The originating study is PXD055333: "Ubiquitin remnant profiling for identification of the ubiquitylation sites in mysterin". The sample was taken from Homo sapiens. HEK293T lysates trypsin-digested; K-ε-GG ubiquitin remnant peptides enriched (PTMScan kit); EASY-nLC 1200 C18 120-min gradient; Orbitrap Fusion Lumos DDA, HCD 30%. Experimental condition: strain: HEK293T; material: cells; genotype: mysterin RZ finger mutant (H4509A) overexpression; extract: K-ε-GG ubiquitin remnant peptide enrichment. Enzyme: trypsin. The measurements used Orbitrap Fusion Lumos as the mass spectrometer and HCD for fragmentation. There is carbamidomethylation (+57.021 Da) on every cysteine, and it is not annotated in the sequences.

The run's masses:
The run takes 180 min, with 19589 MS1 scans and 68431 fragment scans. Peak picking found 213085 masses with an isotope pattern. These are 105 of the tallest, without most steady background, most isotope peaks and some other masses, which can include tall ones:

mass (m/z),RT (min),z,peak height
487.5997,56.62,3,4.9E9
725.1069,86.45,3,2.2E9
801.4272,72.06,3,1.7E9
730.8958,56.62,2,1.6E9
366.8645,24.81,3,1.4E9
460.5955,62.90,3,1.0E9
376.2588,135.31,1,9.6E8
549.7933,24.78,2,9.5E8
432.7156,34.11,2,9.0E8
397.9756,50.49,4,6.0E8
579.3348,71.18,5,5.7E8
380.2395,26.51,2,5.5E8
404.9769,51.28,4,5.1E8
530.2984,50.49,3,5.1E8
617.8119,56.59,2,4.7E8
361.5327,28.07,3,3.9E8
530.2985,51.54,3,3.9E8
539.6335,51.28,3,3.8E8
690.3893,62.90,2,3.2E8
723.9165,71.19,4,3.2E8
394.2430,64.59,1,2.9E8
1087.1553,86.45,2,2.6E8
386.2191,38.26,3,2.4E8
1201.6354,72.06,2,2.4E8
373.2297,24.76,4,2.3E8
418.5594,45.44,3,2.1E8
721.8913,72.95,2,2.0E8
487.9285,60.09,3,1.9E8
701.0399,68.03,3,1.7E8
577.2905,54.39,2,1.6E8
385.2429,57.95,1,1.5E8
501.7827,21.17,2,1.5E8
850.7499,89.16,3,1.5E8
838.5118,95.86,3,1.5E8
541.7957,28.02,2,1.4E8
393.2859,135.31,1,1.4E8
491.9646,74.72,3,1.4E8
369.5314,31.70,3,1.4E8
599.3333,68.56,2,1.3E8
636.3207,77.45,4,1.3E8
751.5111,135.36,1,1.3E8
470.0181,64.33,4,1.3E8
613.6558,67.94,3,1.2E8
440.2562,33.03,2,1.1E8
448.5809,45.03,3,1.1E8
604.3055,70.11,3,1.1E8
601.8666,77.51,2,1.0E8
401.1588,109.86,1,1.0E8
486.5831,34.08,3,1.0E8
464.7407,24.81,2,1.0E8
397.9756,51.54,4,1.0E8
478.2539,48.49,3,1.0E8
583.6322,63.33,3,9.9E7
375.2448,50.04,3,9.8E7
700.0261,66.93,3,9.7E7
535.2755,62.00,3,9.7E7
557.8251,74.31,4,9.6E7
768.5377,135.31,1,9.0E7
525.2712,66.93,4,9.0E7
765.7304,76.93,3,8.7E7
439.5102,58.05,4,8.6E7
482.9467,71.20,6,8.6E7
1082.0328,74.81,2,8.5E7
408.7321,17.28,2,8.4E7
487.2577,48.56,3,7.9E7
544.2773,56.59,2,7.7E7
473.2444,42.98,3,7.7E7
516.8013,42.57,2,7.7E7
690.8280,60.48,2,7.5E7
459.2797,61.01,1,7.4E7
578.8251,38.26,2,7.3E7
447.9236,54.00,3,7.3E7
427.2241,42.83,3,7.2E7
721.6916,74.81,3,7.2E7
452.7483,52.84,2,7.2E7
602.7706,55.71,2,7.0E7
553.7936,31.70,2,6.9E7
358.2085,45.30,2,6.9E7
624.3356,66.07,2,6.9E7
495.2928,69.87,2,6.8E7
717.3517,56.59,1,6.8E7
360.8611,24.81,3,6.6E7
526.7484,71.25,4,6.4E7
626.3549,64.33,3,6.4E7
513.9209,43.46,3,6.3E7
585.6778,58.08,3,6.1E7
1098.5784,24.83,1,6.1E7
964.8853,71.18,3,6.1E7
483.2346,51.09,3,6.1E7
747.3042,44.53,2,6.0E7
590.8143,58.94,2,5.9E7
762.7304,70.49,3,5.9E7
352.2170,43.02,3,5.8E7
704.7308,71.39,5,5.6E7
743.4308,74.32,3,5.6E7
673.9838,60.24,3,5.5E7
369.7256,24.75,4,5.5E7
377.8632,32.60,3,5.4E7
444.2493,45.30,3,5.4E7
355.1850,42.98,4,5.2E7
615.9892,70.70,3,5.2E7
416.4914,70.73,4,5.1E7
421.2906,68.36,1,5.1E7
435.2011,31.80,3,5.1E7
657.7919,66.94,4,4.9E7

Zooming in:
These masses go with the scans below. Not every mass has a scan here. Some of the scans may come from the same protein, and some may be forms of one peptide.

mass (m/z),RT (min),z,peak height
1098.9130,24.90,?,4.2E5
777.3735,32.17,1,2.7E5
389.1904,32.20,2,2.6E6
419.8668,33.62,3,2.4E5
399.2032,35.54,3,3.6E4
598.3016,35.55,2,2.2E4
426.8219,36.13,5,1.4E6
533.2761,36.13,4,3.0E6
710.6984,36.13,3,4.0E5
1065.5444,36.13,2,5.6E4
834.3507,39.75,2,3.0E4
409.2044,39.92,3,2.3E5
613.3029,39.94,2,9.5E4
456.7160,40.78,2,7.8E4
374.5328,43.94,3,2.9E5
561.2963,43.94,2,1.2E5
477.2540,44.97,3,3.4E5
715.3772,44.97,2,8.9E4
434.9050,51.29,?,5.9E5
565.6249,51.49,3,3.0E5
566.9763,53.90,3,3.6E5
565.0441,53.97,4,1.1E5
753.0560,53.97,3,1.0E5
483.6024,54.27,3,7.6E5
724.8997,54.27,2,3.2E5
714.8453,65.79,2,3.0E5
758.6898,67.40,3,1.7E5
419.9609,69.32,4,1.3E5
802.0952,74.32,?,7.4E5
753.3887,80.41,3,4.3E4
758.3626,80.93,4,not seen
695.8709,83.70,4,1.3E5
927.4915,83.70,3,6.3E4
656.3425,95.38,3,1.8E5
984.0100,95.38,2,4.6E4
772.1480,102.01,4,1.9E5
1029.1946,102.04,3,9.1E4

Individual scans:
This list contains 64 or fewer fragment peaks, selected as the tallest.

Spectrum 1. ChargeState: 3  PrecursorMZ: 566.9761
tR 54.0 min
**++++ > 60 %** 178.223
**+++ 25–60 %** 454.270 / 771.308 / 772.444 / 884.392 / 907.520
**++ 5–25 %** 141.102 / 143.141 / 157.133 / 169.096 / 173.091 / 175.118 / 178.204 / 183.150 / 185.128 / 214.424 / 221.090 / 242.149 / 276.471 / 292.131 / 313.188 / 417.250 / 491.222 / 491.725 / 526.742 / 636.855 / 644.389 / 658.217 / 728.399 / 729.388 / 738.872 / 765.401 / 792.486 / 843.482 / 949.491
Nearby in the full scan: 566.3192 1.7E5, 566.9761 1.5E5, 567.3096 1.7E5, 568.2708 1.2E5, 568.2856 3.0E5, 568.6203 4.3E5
What each peak is: 175.12 [y(1)] | 242.15 [b(2)] | 313.19 [b(3)] | 417.25 [y(2)] | 644.39 [y(4)] | 729.39 [y(12)^2] | 772.44 [y(5)] | 843.48 [y(6)]
Proposed peptide: IQALAEETAQNLK(gg)R - 99%
Source protein: Exocyst complex component 8 (EXOC8, Q8IYI6)

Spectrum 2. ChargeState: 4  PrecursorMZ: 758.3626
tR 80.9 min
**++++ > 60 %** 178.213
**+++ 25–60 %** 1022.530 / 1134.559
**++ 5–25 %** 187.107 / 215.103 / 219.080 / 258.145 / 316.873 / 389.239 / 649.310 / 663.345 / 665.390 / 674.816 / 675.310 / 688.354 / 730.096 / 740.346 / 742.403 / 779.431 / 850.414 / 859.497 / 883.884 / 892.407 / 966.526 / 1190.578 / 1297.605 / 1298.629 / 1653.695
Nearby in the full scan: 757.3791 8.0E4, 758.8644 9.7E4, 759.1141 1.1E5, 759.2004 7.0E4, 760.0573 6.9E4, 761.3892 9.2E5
What each peak is: 187.11 [a(2)] | 215.10 [b(2)] | 258.15 [y(2)-H2O] | 389.24 [y(3)] | 665.39 [y(5)] | 688.35 [y(10)-H2O^2] | 779.43 [y(6)] | 883.88 [b(14)^2] | 1022.53 [y(8)]
Proposed peptide: DVYKEHFQDDVFNEK(gg)GWNYILEK - 85%
Source protein: Nicotinamide phosphoribosyltransferase (NAMPT, P43490)

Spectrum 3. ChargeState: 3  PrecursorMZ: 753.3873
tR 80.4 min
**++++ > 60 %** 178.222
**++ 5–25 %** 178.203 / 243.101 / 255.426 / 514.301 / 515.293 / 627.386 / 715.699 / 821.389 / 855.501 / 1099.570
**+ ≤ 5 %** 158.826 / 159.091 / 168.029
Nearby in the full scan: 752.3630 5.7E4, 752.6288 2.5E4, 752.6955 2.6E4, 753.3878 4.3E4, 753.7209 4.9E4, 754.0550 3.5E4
What each peak is: 514.30 [y(4)] | 627.39 [y(5)] | 855.50 [y(7)] | 1099.57 [y(9)]
Proposed peptide: HVQEFYK(gg)LDEDIIPELR - 90%
Source protein: Zinc finger MYM-type protein 1 (ZMYM1, Q5SVZ6)

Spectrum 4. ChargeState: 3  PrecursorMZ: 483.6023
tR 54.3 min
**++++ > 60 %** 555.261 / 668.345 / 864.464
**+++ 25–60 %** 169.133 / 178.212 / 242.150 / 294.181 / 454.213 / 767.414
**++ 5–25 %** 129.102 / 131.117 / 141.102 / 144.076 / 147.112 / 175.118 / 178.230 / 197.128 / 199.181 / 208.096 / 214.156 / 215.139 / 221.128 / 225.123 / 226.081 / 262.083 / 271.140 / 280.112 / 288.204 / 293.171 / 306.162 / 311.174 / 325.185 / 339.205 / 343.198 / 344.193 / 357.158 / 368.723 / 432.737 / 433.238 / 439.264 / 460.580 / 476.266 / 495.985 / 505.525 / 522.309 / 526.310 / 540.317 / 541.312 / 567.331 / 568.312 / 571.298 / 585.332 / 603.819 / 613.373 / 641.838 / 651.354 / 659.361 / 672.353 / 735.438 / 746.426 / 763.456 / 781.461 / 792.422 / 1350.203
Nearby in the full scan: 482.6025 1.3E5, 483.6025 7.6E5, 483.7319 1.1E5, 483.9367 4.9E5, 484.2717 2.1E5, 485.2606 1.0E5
What each peak is: 129.10 [y(1)-H2O] | 147.11 [y(1)] | 169.13 [int. PV-CO] | 197.13 [int. PV] | 214.16 [a(2)] | 215.14 [int. IT] | 225.12 [b(2)-NH3] | 242.15 [b(2)] | 262.08 [int. TC] | 293.17 [b(4)^2] | 294.18 [y(2)] | 325.19 [b(3)-H2O] | 343.20 [b(3)] | 344.19 [int. TK(gg)] | 432.74 [y(7)^2] | 433.24 [y(7)^2 M+1] | 439.26 [b(7)-NH3^2] | 454.21 [y(3)] | 540.32 [int. TK(gg)PV] | 555.26 [y(4)] | 567.33 [b(4)-H2O] | 568.31 [b(4)-NH3] | 585.33 [b(4)] | 659.36 [y(10)-H2O^2] | 668.35 [y(5)] | 763.46 [b(6)-H2O] | 767.41 [y(6)] | 781.46 [b(6)] | 864.46 [y(7)]
Proposed peptide: LQTK(gg)PVITCFK - 99%
Source protein: Tetraspanin-6 (TSPAN6, O43657)

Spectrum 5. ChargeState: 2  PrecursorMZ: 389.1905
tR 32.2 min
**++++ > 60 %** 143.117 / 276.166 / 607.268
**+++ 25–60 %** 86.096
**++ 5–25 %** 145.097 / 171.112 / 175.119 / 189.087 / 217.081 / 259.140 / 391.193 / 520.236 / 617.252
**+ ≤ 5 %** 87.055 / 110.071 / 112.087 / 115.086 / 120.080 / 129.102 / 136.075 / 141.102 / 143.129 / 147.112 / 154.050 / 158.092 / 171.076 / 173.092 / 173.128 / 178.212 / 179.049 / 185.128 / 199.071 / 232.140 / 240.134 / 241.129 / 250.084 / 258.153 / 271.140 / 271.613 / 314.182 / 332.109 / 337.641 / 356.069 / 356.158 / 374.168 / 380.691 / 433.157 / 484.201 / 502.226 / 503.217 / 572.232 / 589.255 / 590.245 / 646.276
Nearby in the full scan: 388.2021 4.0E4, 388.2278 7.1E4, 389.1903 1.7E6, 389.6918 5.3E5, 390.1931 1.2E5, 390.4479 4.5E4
What each peak is: 86.10 [imm(L/I)] | 112.09 [imm(R-NH3)] | 143.12 [a(2)] | 158.09 [y(1)-NH3] | 171.11 [b(2)] | 175.12 [y(1)] | 189.09 [int. SE-CO] | 199.07 [int. SE-H2O] | 217.08 [int. SE] | 240.13 [b(3)-H2O] | 258.15 [y(2)-H2O] | 259.14 [y(2)-NH3] | 276.17 [y(2)] | 332.11 [int. SED] | 374.17 [y(3)-NH3] | 391.19 [y(3)] | 433.16 [int. SEDT] | 484.20 [b(5)-H2O] | 502.23 [y(4)-H2O] | 520.24 [y(4)] | 589.26 [y(5)-H2O] | 590.25 [y(5)-NH3] | 607.27 [y(5)]
Proposed peptide: GLSEDTR - 90%
Source protein: PHD finger protein 6 (PHF6, Q8IWS0)

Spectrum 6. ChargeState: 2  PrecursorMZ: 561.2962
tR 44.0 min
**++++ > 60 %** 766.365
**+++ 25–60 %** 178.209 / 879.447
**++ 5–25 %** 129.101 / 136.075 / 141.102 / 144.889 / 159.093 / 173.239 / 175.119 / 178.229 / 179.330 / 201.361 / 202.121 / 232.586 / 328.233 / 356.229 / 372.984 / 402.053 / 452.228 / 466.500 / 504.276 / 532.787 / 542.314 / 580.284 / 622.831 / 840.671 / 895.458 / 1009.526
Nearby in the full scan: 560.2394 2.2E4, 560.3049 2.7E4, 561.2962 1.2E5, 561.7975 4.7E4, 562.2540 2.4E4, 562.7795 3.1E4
What each peak is: 136.08 [imm(Y)] | 159.09 [imm(W)] | 175.12 [y(1)] | 328.23 [a(2)] | 356.23 [b(2)] | 452.23 [y(3)] | 542.31 [b(3)] | 580.28 [y(4)] | 766.37 [y(5)] | 879.45 [y(6)]
Proposed peptide: K(gg)LWQNYR - 99%
Source protein: E3 ubiquitin-protein ligase TRIM65 (TRIM65, Q6PJ69)

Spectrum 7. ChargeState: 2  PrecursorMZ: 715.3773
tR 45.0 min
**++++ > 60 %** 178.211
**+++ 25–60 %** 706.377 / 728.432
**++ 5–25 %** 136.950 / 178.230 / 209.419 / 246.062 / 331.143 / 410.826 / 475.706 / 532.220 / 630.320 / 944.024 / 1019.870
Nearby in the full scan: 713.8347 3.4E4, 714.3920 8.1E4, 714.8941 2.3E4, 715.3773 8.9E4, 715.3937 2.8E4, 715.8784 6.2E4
What each peak is: 331.14 [b(3)] | 532.22 [int. CEK(gg)] | 630.32 [y(11)^2] | 706.38 [precursor-H2O^2] | 728.43 [y(8)]
Proposed peptide: GLCEK(gg)PLASAAAK - 90%
Source protein: Transportin-3 (TNPO3, Q9Y5L0)

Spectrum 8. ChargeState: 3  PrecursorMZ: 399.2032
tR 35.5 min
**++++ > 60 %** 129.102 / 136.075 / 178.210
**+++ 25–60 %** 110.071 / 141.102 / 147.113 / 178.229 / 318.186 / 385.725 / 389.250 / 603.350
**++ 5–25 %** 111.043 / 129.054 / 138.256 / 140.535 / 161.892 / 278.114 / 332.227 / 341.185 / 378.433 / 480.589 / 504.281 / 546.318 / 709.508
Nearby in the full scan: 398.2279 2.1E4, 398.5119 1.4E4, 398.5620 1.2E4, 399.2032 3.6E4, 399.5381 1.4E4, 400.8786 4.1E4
What each peak is: 129.10 [y(1)-H2O] | 136.08 [imm(Y)] | 147.11 [y(1)] | 278.11 [b(2)] | 389.25 [y(2)] | 504.28 [y(3)] | 603.35 [y(4)]
Proposed peptide: YNSEVVDK(gg)K - 90%
Source protein: Nardilysin (NRDC, O43847)

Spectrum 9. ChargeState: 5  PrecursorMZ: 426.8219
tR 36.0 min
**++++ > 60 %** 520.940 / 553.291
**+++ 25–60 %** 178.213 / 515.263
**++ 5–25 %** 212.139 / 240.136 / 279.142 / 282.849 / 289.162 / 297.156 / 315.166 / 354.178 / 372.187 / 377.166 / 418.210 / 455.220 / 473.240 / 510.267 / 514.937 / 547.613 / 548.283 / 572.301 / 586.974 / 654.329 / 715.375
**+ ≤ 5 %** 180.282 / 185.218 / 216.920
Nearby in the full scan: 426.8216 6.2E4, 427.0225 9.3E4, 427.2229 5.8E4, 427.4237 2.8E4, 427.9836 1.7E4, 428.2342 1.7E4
What each peak is: 289.16 [y(2)] | 354.18 [b(2)-H2O] | 372.19 [b(2)] | 418.21 [y(3)] | 455.22 [b(3)-H2O] | 473.24 [b(3)] | 515.26 [y(4)] | 520.94 [y(13)^3] | 553.29 [b(9)^2] | 586.97 [y(15)^3] | 654.33 [y(11)^2]
Proposed peptide: EK(gg)TPPRPQGQRPEPENR - 99%
Source protein: E3 ubiquitin-protein ligase RNF185 (RNF185, Q96GF1)

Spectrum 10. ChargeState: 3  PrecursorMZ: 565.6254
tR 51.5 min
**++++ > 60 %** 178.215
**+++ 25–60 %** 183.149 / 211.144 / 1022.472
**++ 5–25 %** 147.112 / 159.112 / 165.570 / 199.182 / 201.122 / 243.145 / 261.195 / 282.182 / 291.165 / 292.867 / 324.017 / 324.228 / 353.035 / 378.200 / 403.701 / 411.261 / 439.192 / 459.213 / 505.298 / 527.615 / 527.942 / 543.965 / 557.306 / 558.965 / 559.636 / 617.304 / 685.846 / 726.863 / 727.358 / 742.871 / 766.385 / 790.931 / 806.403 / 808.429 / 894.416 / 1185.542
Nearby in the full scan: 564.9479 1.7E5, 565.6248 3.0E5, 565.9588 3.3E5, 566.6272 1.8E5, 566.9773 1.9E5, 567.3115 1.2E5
What each peak is: -
Proposed peptide: not identified

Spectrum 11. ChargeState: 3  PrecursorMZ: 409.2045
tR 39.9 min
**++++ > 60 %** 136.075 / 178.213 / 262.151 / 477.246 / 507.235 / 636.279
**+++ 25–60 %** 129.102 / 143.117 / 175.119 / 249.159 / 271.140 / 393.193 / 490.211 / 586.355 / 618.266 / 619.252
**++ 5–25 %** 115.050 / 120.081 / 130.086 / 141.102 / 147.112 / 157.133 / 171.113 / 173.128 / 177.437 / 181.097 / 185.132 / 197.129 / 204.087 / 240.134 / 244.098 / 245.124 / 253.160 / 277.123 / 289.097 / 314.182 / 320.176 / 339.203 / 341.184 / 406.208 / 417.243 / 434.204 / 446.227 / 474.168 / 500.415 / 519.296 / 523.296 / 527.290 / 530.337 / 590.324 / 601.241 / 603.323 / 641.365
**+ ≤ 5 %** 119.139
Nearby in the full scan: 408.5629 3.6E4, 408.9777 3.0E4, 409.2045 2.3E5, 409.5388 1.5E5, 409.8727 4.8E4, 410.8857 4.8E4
What each peak is: 136.08 [imm(Y)] | 175.12 [y(1)] | 245.12 [y(2)-NH3] | 262.15 [y(2)] | 314.18 [b(2)] | 393.19 [y(3)] | 406.21 [int. K(gg)Y] | 477.25 [b(3)] | 490.21 [y(4)-NH3] | 507.24 [y(4)] | 519.30 [int. K(gg)YI] | 590.32 [b(4)] | 618.27 [y(5)-H2O] | 619.25 [y(5)-NH3] | 636.28 [y(5)]
Proposed peptide: AK(gg)YIENMSR - 99%
Source protein: PHD finger protein 6 (PHF6, Q8IWS0)

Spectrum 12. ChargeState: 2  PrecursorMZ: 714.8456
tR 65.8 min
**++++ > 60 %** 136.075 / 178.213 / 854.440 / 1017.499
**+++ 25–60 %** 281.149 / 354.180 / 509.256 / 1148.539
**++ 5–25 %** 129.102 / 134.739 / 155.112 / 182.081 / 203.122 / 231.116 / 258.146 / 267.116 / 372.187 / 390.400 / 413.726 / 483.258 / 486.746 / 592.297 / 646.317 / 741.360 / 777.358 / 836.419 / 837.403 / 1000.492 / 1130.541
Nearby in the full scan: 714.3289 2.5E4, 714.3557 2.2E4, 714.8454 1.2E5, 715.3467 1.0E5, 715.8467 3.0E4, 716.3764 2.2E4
What each peak is: 136.08 [imm(Y)] | 182.08 [y(1)] | 203.12 [int. MV-CO] | 231.12 [int. MV] | 281.15 [y(2)] | 354.18 [b(2)-H2O] | 372.19 [b(2)] | 483.26 [int. PSQGI] | 509.26 [b(8)^2] | 646.32 [int. PSQGIY] | 836.42 [b(7)-H2O] | 837.40 [b(7)-NH3] | 854.44 [b(7)] | 1017.50 [b(8)] | 1148.54 [b(9)]
Proposed peptide: EK(gg)PSQGIYMVY - 99%
Source protein: PHD finger protein 6 (PHF6, Q8IWS0)

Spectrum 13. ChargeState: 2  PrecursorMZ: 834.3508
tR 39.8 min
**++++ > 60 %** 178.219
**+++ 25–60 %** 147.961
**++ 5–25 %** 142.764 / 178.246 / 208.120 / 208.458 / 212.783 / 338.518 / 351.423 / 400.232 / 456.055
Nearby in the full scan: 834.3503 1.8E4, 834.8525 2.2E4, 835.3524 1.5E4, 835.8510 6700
What each peak is: 400.23 [y(3)]
Proposed peptide: SCCK(gg)LEDCTPQR - 60%
Source protein: Tetraspanin-6 (TSPAN6, O43657), if the peptide is right

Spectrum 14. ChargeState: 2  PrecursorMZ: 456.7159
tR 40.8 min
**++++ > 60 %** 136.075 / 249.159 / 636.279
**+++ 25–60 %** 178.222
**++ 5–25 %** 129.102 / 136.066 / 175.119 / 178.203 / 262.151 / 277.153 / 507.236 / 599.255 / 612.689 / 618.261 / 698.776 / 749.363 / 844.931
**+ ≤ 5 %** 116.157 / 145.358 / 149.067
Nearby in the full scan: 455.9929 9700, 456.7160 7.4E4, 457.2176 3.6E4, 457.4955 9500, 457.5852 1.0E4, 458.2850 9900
Relative to scan 11, this peptide measures about 313.17 Da lighter. Shared peaks include scan 11's y(1), y(2), y(4) and y(5). Moved by the same mass: that scan's b(4) to 277.15 (b(2) here).
What each peak is: 136.08 [imm(Y)] | 175.12 [y(1)] | 249.16 [a(2)] | 262.15 [y(2)] | 277.15 [b(2)] | 507.24 [y(4)] | 618.26 [y(5)-H2O] | 636.28 [y(5)] | 749.36 [y(6)]
Proposed peptide: YIENMSR - 99%
Source protein: PHD finger protein 6 (PHF6, Q8IWS0)

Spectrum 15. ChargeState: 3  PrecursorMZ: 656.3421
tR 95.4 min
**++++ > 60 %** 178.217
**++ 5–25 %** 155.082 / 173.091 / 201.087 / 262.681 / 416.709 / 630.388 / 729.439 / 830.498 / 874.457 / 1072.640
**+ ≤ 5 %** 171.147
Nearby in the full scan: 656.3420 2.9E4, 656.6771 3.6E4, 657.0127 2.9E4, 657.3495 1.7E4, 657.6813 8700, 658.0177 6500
What each peak is: 173.09 [a(2)] | 201.09 [b(2)] | 630.39 [y(5)] | 729.44 [y(6)] | 830.50 [y(7)] | 1072.64 [y(8)]
Proposed peptide: AEFGDFDIK(gg)TVLQEIK - 90%
Source protein: PHD finger protein 6 (PHF6, Q8IWS0)

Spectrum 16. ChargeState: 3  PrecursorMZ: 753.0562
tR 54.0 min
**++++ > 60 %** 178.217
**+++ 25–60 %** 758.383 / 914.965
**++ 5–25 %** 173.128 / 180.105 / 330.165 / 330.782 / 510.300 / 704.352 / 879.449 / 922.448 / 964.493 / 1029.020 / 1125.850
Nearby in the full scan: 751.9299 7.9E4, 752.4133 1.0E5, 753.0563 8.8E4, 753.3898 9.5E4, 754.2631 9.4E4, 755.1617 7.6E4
What each peak is: 173.13 [a(2)] | 330.17 [b(3)] | 758.38 [y(13)^2] | 879.45 [y(14)^2] | 914.97 [y(15)^2] | 964.49 [y(16)^2] | 1029.02 [y(17)^2]
Proposed peptide: SIEVAK(gg)TQALAQARDEEQR - 90%
Source protein: E3 ubiquitin-protein ligase TRIM65 (TRIM65, Q6PJ69)

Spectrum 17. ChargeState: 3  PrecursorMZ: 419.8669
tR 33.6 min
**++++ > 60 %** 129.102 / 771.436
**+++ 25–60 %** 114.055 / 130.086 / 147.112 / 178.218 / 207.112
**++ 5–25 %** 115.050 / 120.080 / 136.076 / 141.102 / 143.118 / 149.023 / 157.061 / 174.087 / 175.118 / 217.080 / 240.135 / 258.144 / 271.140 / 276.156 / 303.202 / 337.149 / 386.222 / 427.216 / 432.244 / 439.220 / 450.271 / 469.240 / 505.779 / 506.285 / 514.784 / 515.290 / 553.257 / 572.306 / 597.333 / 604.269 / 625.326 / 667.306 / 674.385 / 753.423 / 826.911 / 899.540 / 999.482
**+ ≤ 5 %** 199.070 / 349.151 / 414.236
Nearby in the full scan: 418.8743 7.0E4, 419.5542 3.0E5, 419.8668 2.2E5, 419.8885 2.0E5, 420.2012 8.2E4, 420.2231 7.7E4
What each peak is: 120.08 [imm(F)] | 129.10 [y(1)-H2O] | 130.09 [y(1)-NH3] | 136.08 [imm(Y)] | 147.11 [y(1)] | 174.09 [a(2)] | 258.14 [y(2)-H2O] | 276.16 [y(2)] | 349.15 [b(3)] | 439.22 [y(3)] | 553.26 [y(4)] | 667.31 [y(5)]
Proposed peptide: NSFK(gg)NNYEK - 99%
Source protein: Tetraspanin-6 (TSPAN6, O43657)

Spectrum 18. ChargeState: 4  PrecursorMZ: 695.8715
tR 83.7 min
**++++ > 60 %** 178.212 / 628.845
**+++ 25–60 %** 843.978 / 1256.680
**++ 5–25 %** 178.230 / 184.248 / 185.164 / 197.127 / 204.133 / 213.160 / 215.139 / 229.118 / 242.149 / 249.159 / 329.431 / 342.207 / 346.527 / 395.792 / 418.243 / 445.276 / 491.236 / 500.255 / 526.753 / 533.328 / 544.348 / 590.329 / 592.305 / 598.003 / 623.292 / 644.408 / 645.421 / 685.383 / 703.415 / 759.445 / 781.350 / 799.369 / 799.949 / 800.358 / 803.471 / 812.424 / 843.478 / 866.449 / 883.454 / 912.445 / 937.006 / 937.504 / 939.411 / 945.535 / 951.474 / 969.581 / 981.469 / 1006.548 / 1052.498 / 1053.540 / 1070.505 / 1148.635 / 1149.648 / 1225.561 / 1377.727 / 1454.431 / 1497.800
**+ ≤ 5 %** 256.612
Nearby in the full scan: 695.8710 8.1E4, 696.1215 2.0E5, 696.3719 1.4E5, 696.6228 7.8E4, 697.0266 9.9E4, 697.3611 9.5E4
What each peak is: 204.13 [y(2)] | 242.15 [int. VAA] | 445.28 [y(5)] | 491.24 [b(10)-H2O^2] | 526.75 [b(11)-H2O^2] | 544.35 [y(6)] | 592.31 [b(12)^2] | 628.85 [y(11)^2] | 685.38 [y(12)^2] | 781.35 [b(8)-H2O] | 799.37 [b(8)] | 912.45 [b(9)] | 981.47 [b(10)-H2O] | 1052.50 [b(11)-H2O] | 1070.51 [b(11)] | 1256.68 [y(11)]
Proposed peptide: TSHLSDTGISALVEIPK(gg)NCVVAAVGK - 90%
Source protein: WD repeat-containing protein 41 (WDR41, Q9HAD4)

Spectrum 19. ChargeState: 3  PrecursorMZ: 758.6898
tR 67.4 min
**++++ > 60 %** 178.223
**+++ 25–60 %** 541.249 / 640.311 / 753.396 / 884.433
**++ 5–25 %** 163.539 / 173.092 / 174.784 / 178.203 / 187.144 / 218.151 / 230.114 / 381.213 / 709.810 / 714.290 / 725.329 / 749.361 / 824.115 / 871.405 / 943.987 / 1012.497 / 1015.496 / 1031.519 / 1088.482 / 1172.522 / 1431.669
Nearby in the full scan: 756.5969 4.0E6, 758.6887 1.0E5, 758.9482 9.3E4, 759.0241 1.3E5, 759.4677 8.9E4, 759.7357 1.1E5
What each peak is: 173.09 [b(2)] | 218.15 [y(2)] | 230.11 [b(3)] | 381.21 [y(3)] | 541.25 [y(4)] | 640.31 [y(5)] | 753.40 [y(6)] | 884.43 [y(7)] | 1012.50 [y(8)] | 1172.52 [y(9)]
Proposed peptide: TAGLEEK(gg)STACQMLVCYAK - 99%
Source protein: Importin-5 (IPO5, O00410)

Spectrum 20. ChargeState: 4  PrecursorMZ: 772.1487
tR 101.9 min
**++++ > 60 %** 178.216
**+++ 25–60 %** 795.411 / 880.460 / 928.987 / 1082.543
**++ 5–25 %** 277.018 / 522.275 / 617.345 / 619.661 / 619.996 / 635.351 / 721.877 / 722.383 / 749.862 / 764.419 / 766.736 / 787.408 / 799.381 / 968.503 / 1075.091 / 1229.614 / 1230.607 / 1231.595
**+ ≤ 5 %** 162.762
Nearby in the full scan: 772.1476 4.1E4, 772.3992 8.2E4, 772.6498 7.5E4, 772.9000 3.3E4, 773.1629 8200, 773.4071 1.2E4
What each peak is: 522.28 [b(5)] | 617.35 [b(6)-H2O] | 619.66 [y(16)^3] | 620.00 [y(16)^3 M+1] | 635.35 [b(6)] | 721.88 [y(12)^2] | 722.38 [y(12)^2 M+1] | 764.42 [b(7)-H2O] | 795.41 [y(13)^2] | 880.46 [y(15)^2] | 928.99 [y(16)^2] | 968.50 [b(8)] | 1082.54 [b(9)] | 1229.61 [b(10)] | 1230.61 [b(10) M+1]
Proposed peptide: EAALHIFWNFPGIFGNQQQHYLDVIK - 90%
Source protein: Importin-5 (IPO5, O00410)

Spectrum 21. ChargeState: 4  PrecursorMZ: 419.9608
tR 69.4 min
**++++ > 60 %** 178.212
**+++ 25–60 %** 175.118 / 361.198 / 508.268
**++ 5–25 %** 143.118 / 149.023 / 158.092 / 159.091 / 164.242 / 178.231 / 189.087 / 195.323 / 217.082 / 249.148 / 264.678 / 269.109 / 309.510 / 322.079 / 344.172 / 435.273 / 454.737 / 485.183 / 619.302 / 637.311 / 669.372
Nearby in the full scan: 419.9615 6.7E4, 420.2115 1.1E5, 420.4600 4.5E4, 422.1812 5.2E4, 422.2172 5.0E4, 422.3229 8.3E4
What each peak is: 158.09 [y(1)-NH3] | 159.09 [imm(W)] | 175.12 [y(1)] | 189.09 [a(2)] | 217.08 [b(2)] | 269.11 [int. MH] | 344.17 [y(2)-NH3] | 361.20 [y(2)] | 485.18 [b(4)] | 508.27 [y(3)] | 619.30 [y(4)-H2O] | 637.31 [y(4)]
Proposed peptide: SEMHLK(gg)SLEFWR - 99%
Source protein: Zinc finger MYM-type protein 1 (ZMYM1, Q5SVZ6)

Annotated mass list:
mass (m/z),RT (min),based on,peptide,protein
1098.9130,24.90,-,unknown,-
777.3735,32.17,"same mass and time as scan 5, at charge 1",GLSEDTR,PHF6
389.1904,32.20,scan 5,GLSEDTR,PHF6
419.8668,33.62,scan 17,NSFK(gg)NNYEK,TSPAN6
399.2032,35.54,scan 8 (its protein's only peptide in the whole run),YNSEVVDK(gg)K,NRDC (rests on one peptide)
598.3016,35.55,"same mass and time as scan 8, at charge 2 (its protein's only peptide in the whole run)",YNSEVVDK(gg)K,NRDC (rests on one peptide)
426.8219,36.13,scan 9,EK(gg)TPPRPQGQRPEPENR,RNF185
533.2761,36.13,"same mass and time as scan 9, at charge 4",EK(gg)TPPRPQGQRPEPENR,RNF185
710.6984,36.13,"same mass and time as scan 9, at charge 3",EK(gg)TPPRPQGQRPEPENR,RNF185
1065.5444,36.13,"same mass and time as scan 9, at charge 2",EK(gg)TPPRPQGQRPEPENR,RNF185
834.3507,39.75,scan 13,SCCK(gg)LEDCTPQR (uncertain),"TSPAN6, if the peptide is right"
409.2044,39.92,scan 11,AK(gg)YIENMSR,PHF6
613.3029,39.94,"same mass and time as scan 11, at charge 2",AK(gg)YIENMSR,PHF6
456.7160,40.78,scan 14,YIENMSR,PHF6
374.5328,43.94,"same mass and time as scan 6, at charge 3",K(gg)LWQNYR,TRIM65
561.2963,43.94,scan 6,K(gg)LWQNYR,TRIM65
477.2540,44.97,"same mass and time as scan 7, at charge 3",GLCEK(gg)PLASAAAK,TNPO3
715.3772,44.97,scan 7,GLCEK(gg)PLASAAAK,TNPO3
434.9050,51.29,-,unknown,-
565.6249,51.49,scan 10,unknown,-
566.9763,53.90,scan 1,IQALAEETAQNLK(gg)R,EXOC8
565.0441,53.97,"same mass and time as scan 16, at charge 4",SIEVAK(gg)TQALAQARDEEQR,TRIM65
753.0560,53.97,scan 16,SIEVAK(gg)TQALAQARDEEQR,TRIM65
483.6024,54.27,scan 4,LQTK(gg)PVITCFK,TSPAN6
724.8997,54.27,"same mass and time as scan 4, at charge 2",LQTK(gg)PVITCFK,TSPAN6
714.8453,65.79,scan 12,EK(gg)PSQGIYMVY,PHF6
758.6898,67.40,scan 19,TAGLEEK(gg)STACQMLVCYAK,IPO5
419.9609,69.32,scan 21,SEMHLK(gg)SLEFWR,ZMYM1
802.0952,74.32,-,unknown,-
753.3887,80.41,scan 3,HVQEFYK(gg)LDEDIIPELR,ZMYM1
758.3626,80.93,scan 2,DVYKEHFQDDVFNEK(gg)GWNYILEK,NAMPT
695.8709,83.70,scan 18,TSHLSDTGISALVEIPK(gg)NCVVAAVGK,WDR41
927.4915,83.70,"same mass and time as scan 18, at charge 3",TSHLSDTGISALVEIPK(gg)NCVVAAVGK,WDR41
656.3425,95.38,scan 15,AEFGDFDIK(gg)TVLQEIK,PHF6
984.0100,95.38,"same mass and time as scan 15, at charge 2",AEFGDFDIK(gg)TVLQEIK,PHF6
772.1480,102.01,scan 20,EAALHIFWNFPGIFGNQQQHYLDVIK,IPO5
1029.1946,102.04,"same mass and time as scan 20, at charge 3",EAALHIFWNFPGIFGNQQQHYLDVIK,IPO5

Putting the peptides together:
- Scans 3 and 21: 2 peptides of Zinc finger MYM-type protein 1 (ZMYM1, Q5SVZ6). These scans cover residues 516-527 and 1012-1028 of its 1142 residues.
- Scans 4 and 17: 2 peptides of Tetraspanin-6 (TSPAN6, O43657). These scans cover residues 8-18 and 120-128 of its 245 residues. Scan 13 may belong here too.
- Scans 5, 11, 12, 14 and 15: 5 peptides of PHD finger protein 6 (PHF6, Q8IWS0). These scans cover residues 117-127, 174-180, 258-273 and 311-319 of its 365 residues.
- Scans 6 and 16: 2 peptides of E3 ubiquitin-protein ligase TRIM65 (TRIM65, Q6PJ69). These scans cover residues 201-219 and 325-331 of its 517 residues.
- Scans 19 and 20: 2 peptides of Importin-5 (IPO5, O00410). These scans cover residues 149-174 and 672-690 of its 1097 residues.